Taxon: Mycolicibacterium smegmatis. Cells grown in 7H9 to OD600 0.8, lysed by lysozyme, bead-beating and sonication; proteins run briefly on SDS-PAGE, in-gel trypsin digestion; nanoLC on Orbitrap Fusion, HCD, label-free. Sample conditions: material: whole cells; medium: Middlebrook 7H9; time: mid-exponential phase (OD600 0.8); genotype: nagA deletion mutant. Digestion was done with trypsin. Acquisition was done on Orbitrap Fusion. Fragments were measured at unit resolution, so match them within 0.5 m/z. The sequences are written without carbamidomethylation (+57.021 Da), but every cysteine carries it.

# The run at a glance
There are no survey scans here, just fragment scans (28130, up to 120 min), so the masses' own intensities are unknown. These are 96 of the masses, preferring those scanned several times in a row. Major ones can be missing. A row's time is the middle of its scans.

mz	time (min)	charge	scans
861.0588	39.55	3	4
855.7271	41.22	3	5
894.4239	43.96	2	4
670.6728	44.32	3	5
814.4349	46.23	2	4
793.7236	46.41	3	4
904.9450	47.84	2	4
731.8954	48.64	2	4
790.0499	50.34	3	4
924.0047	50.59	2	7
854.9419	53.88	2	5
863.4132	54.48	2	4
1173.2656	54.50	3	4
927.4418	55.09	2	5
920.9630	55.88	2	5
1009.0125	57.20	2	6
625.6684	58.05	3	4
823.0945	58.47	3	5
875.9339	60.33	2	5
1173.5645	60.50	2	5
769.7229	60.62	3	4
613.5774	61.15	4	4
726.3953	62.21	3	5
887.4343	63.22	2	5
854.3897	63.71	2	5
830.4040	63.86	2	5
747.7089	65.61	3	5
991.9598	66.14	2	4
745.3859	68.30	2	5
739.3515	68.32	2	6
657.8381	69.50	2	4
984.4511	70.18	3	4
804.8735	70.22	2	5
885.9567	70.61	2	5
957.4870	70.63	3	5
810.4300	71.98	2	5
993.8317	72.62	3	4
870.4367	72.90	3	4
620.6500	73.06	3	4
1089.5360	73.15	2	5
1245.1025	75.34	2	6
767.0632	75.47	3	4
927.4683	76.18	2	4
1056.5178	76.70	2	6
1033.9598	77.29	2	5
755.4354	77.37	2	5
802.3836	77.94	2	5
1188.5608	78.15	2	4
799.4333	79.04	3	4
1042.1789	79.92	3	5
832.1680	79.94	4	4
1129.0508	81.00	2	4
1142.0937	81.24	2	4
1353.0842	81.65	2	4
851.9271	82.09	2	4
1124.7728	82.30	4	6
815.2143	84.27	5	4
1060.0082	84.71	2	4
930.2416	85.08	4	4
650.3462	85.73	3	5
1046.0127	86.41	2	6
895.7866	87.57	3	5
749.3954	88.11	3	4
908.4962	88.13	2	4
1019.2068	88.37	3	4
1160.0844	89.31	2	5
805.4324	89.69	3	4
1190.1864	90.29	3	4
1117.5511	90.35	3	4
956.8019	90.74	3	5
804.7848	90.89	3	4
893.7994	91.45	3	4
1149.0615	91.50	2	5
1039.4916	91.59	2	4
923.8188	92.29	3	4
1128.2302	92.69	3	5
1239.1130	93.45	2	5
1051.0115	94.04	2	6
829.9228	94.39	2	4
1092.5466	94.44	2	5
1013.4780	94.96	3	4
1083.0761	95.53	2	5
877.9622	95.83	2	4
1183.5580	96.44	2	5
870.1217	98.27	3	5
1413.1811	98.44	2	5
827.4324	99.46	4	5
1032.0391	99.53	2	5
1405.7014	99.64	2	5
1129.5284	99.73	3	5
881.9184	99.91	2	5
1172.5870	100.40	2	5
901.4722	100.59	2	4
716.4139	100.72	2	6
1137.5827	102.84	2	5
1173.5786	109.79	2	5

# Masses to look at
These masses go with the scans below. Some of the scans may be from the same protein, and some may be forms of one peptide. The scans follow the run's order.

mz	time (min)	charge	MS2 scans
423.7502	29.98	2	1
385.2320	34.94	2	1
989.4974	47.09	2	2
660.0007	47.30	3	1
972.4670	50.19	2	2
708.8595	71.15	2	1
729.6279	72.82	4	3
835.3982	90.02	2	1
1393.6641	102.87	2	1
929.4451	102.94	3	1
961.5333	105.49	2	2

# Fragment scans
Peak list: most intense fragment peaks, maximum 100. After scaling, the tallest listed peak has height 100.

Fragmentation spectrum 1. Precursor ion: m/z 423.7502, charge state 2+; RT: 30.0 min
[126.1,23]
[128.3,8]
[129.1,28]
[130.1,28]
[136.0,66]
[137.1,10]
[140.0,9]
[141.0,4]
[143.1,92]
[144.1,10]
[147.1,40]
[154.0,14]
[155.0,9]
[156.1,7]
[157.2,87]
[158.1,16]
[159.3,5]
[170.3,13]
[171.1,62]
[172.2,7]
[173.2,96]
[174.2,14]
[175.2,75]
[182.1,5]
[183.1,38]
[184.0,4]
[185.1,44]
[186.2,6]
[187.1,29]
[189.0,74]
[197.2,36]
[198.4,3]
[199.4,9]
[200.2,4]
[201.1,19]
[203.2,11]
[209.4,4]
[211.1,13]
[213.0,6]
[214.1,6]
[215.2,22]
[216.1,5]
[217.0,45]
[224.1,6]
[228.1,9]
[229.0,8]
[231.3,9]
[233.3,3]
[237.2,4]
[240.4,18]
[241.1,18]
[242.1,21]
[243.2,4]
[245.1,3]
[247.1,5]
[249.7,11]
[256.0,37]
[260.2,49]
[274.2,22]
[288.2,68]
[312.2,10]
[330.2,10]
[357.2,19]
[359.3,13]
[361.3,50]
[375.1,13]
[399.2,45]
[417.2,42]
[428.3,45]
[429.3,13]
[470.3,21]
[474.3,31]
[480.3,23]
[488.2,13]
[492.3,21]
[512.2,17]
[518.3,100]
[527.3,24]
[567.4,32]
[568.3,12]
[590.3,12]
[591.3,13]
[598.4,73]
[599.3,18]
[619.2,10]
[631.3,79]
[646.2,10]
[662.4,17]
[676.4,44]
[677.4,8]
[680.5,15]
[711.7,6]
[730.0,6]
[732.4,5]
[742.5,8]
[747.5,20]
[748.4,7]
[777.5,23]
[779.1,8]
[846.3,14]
First choice: VASDITLK (strong, 90%)
From: Acyl-CoA dehydrogenase (fadE23, I7G5N6)
Fragment assignments: 147.1: y1, 260.2: y2, 361.3: y3, 474.3: y4, 676.4: y6, 747.5: y7, 171.1: b2, 129.1: y1-H2O, 242.1: y2-H2O, 143.1: a2, 677.4: y6 isotope, 748.4: y7 isotope

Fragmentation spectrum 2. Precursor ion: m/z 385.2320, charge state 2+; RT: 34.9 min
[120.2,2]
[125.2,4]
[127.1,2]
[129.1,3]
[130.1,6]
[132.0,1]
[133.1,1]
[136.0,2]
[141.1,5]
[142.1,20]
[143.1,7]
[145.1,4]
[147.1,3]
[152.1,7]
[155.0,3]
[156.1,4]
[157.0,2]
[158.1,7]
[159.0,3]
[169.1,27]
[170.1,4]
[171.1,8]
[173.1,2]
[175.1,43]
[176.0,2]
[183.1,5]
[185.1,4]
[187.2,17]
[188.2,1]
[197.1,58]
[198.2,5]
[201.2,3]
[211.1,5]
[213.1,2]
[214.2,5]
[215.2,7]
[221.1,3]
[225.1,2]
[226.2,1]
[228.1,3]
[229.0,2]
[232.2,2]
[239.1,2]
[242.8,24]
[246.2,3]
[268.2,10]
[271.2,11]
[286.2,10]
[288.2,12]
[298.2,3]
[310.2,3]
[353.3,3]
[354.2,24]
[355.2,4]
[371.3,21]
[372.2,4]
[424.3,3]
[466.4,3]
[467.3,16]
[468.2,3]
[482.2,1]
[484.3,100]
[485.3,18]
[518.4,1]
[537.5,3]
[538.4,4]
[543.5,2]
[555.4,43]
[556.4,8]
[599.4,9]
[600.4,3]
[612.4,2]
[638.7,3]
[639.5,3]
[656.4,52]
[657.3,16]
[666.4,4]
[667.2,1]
First choice: IGDLPVR (very strong, 99%)
From: Phosphoglycerate mutase family protein (MSMEG_4193, A0QZY4)
Fragment assignments: 175.1: y1, 371.3: y3, 484.3: y4, 242.8: y4++, 599.4: y5, 656.4: y6, 171.1: b2, 286.2: b3, 158.1: y1-NH3, 353.3: y3-H2O, 354.2: y3-NH3, 467.3: y4-NH3, 268.2: b3-H2O, 355.2: y3-NH3 isotope, 372.2: y3 isotope, 468.2: y4-NH3 isotope, 485.3: y4 isotope, 600.4: y5 isotope, 657.3: y6 isotope

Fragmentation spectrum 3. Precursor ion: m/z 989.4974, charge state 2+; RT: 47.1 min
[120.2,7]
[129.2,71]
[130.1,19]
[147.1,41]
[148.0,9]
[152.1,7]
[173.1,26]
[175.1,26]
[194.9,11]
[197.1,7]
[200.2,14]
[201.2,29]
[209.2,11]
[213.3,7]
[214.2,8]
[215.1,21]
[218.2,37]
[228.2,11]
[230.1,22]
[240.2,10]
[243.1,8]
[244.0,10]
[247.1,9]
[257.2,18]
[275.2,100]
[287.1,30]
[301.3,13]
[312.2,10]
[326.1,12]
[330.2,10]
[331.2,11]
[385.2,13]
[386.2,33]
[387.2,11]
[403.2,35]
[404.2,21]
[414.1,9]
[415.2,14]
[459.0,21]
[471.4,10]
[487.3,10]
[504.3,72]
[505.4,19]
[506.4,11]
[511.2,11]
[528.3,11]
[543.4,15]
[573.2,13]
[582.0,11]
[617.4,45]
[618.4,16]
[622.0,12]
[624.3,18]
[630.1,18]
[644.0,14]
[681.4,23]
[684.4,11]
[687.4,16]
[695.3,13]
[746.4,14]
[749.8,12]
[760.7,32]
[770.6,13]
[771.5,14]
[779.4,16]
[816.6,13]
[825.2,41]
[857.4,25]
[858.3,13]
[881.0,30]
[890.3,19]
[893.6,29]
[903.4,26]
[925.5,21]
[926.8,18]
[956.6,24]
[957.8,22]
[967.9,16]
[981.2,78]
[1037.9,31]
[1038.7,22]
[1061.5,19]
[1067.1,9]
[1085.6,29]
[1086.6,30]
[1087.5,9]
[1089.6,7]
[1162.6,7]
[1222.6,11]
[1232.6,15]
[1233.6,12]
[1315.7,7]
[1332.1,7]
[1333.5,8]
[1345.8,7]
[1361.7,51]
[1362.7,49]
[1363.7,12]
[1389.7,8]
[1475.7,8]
First choice: SLEENQRVEFEITQGAK (very strong, 99%)
From: Probable cold shock protein A (MSMEG_0559, A0QPY2)
Fragment assignments: 147.1: y1, 218.2: y2, 275.2: y3, 403.2: y4, 504.3: y5, 617.4: y6, 746.4: y7, 893.6: y8, 760.7: y13++, 825.2: y14++, 201.2: b2, 330.2: b3, 573.2: b5, 857.4: b7, 956.6: b8, 1085.6: b9, 1232.6: b10, 1361.7: b11, 129.2: y1-H2O, 200.2: y2-H2O, 257.2: y3-H2O, 385.2: y4-H2O, 386.2: y4-NH3, 487.3: y5-NH3, 312.2: b3-H2O, 684.4: b6-NH3, 173.1: a2, 120.2: F immonium, 387.2: y4-NH3 isotope, 505.4: y5 isotope, 618.4: y6 isotope, 858.3: b7 isotope, 1233.6: b10 isotope, 1362.7: b11 isotope

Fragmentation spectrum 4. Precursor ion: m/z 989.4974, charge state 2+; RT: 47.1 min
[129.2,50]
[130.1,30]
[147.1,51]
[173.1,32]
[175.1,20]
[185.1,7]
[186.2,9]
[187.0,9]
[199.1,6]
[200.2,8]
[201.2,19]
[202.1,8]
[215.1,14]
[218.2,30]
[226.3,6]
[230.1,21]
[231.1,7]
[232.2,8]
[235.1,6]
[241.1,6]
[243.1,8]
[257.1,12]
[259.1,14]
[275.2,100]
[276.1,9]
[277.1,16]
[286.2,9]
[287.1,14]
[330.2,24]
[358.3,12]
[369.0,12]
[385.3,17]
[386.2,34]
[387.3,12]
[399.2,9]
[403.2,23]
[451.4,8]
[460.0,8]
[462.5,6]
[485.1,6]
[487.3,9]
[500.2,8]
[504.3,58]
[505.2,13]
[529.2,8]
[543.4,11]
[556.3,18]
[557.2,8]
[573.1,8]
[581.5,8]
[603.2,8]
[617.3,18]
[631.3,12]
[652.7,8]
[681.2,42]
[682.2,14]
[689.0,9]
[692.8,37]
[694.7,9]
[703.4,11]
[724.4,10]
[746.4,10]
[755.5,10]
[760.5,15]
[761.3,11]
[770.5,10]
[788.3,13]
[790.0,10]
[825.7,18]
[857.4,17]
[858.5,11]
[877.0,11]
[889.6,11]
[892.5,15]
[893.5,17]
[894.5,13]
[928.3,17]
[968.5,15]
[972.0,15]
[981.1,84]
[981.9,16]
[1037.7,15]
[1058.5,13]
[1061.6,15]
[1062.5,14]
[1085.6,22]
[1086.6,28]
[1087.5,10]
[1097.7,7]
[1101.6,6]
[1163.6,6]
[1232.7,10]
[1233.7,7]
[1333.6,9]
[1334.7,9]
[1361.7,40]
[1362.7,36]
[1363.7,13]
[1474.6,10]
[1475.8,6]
The same precursor as scan 3 and at about the same time. Shared peaks include scan 3's y2, y3, y4, y5, y6, y7, y8 and y13++.
First choice: SLEENQRVEFEITQGAK (very strong, 99%)
From: Probable cold shock protein A (MSMEG_0559, A0QPY2)
Fragment assignments: 147.1: y1, 218.2: y2, 275.2: y3, 403.2: y4, 504.3: y5, 617.3: y6, 746.4: y7, 893.5: y8, 703.4: y12++, 760.5: y13++, 889.6: y15++, 201.2: b2, 330.2: b3, 857.4: b7, 1085.6: b9, 543.4: b9++, 1232.7: b10, 1361.7: b11, 1474.6: b12, 129.2: y1-H2O, 200.2: y2-H2O, 257.1: y3-H2O, 385.3: y4-H2O, 386.2: y4-NH3, 556.3: b5-NH3, 173.1: a2, 1333.6: a11, 387.3: y4-NH3 isotope, 505.2: y5 isotope, 557.2: b5-NH3 isotope, 858.5: b7 isotope, 1233.7: b10 isotope, 1362.7: b11 isotope, 1475.8: b12 isotope

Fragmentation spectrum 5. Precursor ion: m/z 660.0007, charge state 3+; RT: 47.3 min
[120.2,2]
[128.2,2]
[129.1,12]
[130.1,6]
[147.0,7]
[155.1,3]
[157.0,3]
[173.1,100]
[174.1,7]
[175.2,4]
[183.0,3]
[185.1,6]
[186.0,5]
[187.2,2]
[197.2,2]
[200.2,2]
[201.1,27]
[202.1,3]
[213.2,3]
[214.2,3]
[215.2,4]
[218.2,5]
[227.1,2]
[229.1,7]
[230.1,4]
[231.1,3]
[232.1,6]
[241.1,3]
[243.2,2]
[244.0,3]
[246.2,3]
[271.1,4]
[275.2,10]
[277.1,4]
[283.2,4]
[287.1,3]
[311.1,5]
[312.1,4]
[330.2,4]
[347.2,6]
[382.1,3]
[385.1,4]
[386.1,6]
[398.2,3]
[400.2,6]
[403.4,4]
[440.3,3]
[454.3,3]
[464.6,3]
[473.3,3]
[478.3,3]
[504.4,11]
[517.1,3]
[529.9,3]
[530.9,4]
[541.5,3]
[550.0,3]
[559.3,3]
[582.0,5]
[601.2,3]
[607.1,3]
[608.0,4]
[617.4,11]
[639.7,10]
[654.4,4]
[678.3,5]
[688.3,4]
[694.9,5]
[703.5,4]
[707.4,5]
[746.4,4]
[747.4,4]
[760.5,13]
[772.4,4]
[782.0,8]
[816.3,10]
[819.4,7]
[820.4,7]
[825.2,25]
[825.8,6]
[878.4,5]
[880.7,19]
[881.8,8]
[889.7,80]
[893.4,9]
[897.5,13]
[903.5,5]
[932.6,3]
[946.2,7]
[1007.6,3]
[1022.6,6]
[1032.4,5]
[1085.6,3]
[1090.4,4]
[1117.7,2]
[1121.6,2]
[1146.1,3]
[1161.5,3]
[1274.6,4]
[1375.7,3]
The same neutral mass as scan 3, in a different charge state and at about the same time. Shared peaks include that scan's y2, y3, y5, y6, y7, y8, y13++ and y14++.
First choice: SLEENQRVEFEITQGAK (very strong, 99%)
From: Probable cold shock protein A (MSMEG_0559, A0QPY2)
Fragment assignments: 147.0: y1, 218.2: y2, 275.2: y3, 504.4: y5, 617.4: y6, 746.4: y7, 893.4: y8, 1022.6: y9, 1121.6: y10, 639.7: y11++, 703.5: y12++, 760.5: y13++, 825.2: y14++, 889.7: y15++, 201.1: b2, 330.2: b3, 1085.6: b9, 129.1: y1-H2O, 200.2: y2-H2O, 173.1: a2, 816.3: y14-NH3++ or y14-H2O++, 880.7: y15-H2O++ or b15++

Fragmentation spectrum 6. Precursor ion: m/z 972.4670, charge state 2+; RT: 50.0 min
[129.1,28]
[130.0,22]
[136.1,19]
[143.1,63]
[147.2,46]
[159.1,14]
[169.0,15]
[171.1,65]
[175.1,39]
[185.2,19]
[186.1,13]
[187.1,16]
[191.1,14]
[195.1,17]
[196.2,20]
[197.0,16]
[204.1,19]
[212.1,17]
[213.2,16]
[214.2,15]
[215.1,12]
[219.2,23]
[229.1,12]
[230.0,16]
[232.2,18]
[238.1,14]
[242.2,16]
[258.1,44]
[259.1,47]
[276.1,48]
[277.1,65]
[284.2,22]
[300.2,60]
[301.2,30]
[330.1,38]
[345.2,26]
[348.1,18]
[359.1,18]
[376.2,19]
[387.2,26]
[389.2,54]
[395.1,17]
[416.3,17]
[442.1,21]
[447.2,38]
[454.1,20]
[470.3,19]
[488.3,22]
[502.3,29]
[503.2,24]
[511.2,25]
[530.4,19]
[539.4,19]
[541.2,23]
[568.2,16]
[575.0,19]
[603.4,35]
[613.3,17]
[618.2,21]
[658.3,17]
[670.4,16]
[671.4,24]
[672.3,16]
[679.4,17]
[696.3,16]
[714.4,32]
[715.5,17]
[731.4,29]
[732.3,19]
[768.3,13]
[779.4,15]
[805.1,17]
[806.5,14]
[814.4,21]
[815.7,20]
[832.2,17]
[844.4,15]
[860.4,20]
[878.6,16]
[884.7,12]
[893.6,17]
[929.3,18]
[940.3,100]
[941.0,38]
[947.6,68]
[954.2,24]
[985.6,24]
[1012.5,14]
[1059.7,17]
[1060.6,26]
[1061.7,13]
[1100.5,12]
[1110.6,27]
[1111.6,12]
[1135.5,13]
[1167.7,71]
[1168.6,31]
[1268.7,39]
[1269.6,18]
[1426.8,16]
First choice: AVEM(+15.99)AGTTGYSEQTLLEK (very strong, 99%)
From: Acyl-CoA dehydrogenase (fadE23, I7G5N6)
Fragment assignments: 147.2: y1, 276.1: y2, 389.2: y3, 502.3: y4, 603.4: y5, 731.4: y6, 860.4: y7, 947.6: y8, 1110.6: y9, 1167.7: y10, 1268.7: y11, 1426.8: y13, 171.1: b2, 300.2: b3, 447.2: b4, 129.1: y1-H2O, 259.1: y2-NH3, 658.3: b7-H2O, 143.1: a2, 136.1: Y immonium, 1111.6: y9 isotope, 1168.6: y10 isotope, 1269.6: y11 isotope

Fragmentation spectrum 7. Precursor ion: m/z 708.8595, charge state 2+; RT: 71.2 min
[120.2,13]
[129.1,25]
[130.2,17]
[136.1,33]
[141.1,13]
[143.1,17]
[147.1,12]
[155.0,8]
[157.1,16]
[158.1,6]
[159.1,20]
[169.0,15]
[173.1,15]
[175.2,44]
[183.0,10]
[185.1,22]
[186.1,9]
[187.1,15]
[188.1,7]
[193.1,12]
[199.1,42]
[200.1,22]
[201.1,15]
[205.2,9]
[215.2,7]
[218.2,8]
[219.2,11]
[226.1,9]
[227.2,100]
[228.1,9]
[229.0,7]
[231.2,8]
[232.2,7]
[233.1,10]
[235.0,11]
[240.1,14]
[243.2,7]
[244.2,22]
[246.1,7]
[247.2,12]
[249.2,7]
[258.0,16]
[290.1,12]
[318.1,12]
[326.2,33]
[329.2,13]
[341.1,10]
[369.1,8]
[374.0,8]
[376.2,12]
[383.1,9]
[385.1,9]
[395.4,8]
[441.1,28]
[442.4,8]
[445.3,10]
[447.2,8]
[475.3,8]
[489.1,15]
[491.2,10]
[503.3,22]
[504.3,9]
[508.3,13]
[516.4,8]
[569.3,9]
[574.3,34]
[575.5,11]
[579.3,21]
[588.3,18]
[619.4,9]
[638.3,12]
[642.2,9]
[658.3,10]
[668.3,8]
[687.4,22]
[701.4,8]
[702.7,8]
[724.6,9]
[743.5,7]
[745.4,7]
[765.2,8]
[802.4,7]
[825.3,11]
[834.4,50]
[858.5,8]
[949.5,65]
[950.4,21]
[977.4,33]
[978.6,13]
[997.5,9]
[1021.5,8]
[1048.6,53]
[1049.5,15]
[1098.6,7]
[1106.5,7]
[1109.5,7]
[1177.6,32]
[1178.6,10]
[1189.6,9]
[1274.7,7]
First choice: AAPEVDFLAVNDR (very strong, 99%)
From: Quinolinate synthase (nadA, I7G8R1)
Fragment assignments: 175.2: y1, 290.1: y2, 503.3: y4, 574.3: y5, 687.4: y6, 834.4: y7, 949.5: y8, 475.3: y8++, 1048.6: y9, 1177.6: y10, 1274.7: y11, 143.1: b2, 240.1: b3, 369.1: b4, 157.1: y1-H2O, 1109.5: b11-H2O, 341.1: a4, 120.2: F immonium, 504.3: y4 isotope, 575.5: y5 isotope, 950.4: y8 isotope, 1049.5: y9 isotope, 1178.6: y10 isotope

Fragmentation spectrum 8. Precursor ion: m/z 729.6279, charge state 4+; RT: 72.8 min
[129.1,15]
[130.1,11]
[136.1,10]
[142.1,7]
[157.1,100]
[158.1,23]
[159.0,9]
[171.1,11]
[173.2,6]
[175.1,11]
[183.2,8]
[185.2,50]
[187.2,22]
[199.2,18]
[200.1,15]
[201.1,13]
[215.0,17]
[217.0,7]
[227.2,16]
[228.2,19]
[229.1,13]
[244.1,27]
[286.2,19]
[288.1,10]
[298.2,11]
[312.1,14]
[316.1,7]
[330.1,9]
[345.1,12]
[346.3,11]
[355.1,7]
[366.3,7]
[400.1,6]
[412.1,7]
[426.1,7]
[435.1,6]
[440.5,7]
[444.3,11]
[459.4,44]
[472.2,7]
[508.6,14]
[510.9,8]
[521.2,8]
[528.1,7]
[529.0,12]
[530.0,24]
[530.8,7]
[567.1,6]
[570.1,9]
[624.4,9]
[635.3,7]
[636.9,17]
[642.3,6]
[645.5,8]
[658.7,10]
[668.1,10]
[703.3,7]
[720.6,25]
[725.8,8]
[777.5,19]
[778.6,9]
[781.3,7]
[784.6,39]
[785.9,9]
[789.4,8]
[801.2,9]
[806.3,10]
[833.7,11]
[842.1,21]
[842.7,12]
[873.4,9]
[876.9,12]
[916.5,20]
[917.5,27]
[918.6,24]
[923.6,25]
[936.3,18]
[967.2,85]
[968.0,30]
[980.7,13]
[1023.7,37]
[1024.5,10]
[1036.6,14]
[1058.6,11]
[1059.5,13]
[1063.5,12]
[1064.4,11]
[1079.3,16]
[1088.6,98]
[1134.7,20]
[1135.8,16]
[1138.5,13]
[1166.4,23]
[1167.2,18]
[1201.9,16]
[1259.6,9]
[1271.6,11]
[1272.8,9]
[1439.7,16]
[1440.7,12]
First choice: AILTDAGVEISYDKPAHAQSAAAAEFLR (very strong, 99%)
From: Acyl-CoA dehydrogenase (fadE23, I7G5N6)
Fragment assignments: 175.1: y1, 288.1: y2, 635.3: y5, 777.5: y7, 1063.5: y10, 1134.7: y11, 1271.6: y12, 1439.7: y14, 720.6: y14++, 784.6: y15++, 842.1: y16++, 923.6: y17++, 967.2: y18++, 1023.7: y19++, 1166.4: y22++, 1201.9: y23++, 185.2: b2, 298.2: b3, 642.3: b7, 917.5: y9-H2O, 624.4: b7-H2O, 157.1: a2 or y1-H2O, 136.1: Y immonium, 778.6: y7 isotope, 1135.8: y11 isotope, 1440.7: y14 isotope

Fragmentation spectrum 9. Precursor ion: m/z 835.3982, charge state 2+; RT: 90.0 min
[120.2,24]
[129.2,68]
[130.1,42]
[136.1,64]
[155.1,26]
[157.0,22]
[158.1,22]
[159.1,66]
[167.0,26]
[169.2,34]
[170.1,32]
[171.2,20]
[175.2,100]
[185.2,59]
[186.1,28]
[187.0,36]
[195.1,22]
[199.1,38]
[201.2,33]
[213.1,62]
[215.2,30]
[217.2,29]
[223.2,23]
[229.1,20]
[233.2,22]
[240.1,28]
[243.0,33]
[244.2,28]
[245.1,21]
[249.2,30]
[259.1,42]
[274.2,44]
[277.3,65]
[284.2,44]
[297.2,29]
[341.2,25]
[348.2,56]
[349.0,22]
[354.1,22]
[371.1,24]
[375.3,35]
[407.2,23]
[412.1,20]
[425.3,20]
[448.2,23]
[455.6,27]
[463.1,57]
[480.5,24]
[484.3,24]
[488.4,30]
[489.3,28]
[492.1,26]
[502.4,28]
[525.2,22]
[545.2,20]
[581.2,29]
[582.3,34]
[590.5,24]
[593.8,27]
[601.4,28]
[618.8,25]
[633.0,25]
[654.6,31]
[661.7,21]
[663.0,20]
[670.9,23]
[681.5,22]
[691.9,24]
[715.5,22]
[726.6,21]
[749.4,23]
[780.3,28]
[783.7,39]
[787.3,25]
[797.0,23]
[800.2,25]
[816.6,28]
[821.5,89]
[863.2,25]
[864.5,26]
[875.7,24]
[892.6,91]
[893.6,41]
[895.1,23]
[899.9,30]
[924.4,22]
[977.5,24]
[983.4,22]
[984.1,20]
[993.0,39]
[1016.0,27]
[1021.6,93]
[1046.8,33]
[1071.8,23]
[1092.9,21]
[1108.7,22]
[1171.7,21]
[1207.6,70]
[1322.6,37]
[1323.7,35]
First choice: M(+15.99)EADWEAGYLLTVR (very strong, 99%)
From: Acyl-CoA dehydrogenase (fadE23, I7G5N6)
Fragment assignments: 175.2: y1, 274.2: y2, 375.3: y3, 488.4: y4, 601.4: y5, 821.5: y7, 892.6: y8, 1021.6: y9, 1207.6: y10, 1322.6: y11, 277.3: b2, 348.2: b3, 463.1: b4, 259.1: b2-H2O, 249.2: a2, 136.1: Y immonium, 159.1: W immonium, 893.6: y8 isotope, 1323.7: y11 isotope

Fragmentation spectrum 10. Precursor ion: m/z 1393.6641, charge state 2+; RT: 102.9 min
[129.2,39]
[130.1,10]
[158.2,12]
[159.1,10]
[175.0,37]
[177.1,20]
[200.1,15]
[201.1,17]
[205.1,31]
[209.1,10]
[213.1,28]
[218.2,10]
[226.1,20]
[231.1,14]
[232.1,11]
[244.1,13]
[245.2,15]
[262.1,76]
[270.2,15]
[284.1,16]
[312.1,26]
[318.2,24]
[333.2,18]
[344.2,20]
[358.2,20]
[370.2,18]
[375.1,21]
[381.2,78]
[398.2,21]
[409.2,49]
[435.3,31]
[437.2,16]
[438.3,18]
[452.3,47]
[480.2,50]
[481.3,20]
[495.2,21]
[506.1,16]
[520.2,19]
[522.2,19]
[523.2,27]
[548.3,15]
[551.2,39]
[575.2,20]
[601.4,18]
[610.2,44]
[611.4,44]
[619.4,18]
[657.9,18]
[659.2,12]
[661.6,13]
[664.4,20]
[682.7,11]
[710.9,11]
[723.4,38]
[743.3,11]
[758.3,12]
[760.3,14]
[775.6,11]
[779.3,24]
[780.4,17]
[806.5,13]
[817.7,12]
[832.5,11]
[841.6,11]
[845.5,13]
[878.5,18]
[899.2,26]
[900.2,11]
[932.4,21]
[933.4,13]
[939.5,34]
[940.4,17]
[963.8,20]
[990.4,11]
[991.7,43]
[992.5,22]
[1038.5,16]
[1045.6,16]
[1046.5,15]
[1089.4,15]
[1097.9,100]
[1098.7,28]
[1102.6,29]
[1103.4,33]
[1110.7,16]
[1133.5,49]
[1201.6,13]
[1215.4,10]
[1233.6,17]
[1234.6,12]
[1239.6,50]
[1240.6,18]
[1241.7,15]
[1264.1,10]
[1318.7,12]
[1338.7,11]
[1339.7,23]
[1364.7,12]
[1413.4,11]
First choice: GFGFIAPDGGAPDVFVHYSEISGSGFR (very strong, 99%)
From: Probable cold shock protein A (MSMEG_0559, A0QPY2)
Fragment assignments: 175.0: y1, 523.2: y5, 610.2: y6, 723.4: y7, 939.5: y9, 1102.6: y10, 1239.6: y11, 1338.7: y12, 743.3: y13++, 991.7: y19++, 1097.9: y21++, 1133.5: y22++, 205.1: b2, 262.1: b3, 409.2: b4, 522.2: b5, 990.4: b11, 244.1: b3-H2O, 177.1: a2, 381.2: a4, 940.4: y9 isotope, 1240.6: y11 isotope

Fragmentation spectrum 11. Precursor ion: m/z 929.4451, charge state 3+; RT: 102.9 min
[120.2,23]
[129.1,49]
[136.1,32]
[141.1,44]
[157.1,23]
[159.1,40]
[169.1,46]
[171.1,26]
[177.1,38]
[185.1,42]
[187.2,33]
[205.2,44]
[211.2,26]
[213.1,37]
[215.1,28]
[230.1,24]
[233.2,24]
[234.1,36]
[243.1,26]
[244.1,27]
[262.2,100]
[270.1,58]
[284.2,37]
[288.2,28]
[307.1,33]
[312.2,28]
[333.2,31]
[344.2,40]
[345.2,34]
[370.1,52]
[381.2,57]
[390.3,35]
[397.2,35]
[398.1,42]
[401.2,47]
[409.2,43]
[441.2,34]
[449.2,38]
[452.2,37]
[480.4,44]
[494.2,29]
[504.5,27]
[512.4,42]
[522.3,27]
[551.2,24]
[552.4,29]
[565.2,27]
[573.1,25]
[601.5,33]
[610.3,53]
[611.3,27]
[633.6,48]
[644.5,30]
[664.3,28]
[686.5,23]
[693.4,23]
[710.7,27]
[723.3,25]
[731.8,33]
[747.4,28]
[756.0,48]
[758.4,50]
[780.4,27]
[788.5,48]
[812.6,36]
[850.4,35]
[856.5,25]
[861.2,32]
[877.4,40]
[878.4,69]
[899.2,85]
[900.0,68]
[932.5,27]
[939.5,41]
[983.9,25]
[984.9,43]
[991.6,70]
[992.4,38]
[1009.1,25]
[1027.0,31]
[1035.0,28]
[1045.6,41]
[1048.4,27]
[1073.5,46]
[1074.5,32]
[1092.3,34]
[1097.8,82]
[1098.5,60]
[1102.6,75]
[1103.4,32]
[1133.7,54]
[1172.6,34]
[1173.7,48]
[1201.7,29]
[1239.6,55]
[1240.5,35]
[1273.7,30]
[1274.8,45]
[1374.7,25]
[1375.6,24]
Same neutral mass as scan 10, in a different charge state and at about the same time. Recurring here: that scan's b5, y6, y7, y9, y10, y11, y19++ and y21++.
First choice: GFGFIAPDGGAPDVFVHYSEISGSGFR (very strong, 99%)
From: Probable cold shock protein A (MSMEG_0559, A0QPY2)
Fragment assignments: 610.3: y6, 723.3: y7, 939.5: y9, 1102.6: y10, 1239.6: y11, 850.4: y15++, 899.2: y16++, 991.6: y19++, 1097.8: y21++, 756.0: y22+++, 205.2: b2, 262.2: b3, 409.2: b4, 522.3: b5, 157.1: y1-H2O, 187.2: b2-H2O, 244.1: b3-H2O, 177.1: a2, 234.1: a3, 120.2: F immonium, 136.1: Y immonium, 611.3: y6 isotope, 1103.4: y10 isotope, 1240.5: y11 isotope

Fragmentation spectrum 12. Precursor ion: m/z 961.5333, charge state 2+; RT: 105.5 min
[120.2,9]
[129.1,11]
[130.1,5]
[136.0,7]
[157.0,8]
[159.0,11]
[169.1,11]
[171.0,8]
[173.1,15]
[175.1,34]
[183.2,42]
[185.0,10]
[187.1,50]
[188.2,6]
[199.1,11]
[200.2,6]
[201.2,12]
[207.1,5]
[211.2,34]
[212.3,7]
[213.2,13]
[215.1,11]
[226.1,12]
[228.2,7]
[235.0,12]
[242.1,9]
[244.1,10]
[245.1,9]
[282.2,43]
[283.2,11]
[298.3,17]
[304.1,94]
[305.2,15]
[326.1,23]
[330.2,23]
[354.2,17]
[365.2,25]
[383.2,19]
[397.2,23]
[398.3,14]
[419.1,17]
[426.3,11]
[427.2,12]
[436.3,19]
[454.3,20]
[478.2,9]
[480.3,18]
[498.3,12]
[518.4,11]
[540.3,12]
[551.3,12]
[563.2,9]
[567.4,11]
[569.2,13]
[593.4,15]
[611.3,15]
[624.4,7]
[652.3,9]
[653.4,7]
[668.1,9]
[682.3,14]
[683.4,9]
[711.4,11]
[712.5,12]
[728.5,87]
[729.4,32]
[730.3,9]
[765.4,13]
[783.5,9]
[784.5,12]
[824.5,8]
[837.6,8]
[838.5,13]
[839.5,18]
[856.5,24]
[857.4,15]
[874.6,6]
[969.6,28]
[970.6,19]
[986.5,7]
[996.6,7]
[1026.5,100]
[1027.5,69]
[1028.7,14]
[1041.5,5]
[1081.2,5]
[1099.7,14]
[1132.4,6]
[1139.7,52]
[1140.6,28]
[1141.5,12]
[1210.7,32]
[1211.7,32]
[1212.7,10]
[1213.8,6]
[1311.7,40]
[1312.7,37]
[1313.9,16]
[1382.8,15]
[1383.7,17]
First choice: TIDPLATALGLQPIVDER (very strong, 99%)
From: Phosphoglycerate mutase family protein (MSMEG_4193, A0QZY4)
Fragment assignments: 175.1: y1, 304.1: y2, 419.1: y3, 728.5: y6, 856.5: y7, 969.6: y8, 1026.5: y9, 1139.7: y10, 1210.7: y11, 1311.7: y12, 1382.8: y13, 215.1: b2, 330.2: b3, 427.2: b4, 540.3: b5, 611.3: b6, 712.5: b7, 783.5: b8, 711.4: y6-NH3, 838.5: y7-H2O, 593.4: b6-H2O, 765.4: b8-H2O, 187.1: a2, 729.4: y6 isotope, 857.4: y7 isotope, 970.6: y8 isotope, 1027.5: y9 isotope, 1140.6: y10 isotope, 1312.7: y12 isotope

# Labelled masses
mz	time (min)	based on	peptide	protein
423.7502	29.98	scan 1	VASDITLK	fadE23
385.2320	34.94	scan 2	IGDLPVR	Phosphoglycerate mutase family protein (A0QZY4)
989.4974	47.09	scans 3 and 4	SLEENQRVEFEITQGAK	Probable cold shock protein A (A0QPY2)
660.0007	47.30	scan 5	SLEENQRVEFEITQGAK	Probable cold shock protein A (A0QPY2)
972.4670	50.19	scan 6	AVEM(+15.99)AGTTGYSEQTLLEK	fadE23
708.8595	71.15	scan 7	AAPEVDFLAVNDR	nadA
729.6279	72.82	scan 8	AILTDAGVEISYDKPAHAQSAAAAEFLR	fadE23
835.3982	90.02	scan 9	M(+15.99)EADWEAGYLLTVR	fadE23
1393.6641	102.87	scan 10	GFGFIAPDGGAPDVFVHYSEISGSGFR	Probable cold shock protein A (A0QPY2)
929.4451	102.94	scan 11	GFGFIAPDGGAPDVFVHYSEISGSGFR	Probable cold shock protein A (A0QPY2)
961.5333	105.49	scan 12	TIDPLATALGLQPIVDER	Phosphoglycerate mutase family protein (A0QZY4)

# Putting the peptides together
- Scans 1, 6, 8 and 9: 4 peptides of Acyl-CoA dehydrogenase (fadE23, I7G5N6). These scans cover residues 280-321 and 346-371 of its 406 residues.
- Scans 2 and 12: 2 peptides of Phosphoglycerate mutase family protein (MSMEG_4193, A0QZY4). These scans cover residues 43-49 and 62-79 of its 223 residues.
- Scans 3, 4, 5, 10 and 11: 2 peptides of Probable cold shock protein A (MSMEG_0559, A0QPY2). These scans cover residues 14-57 of its 67 residues.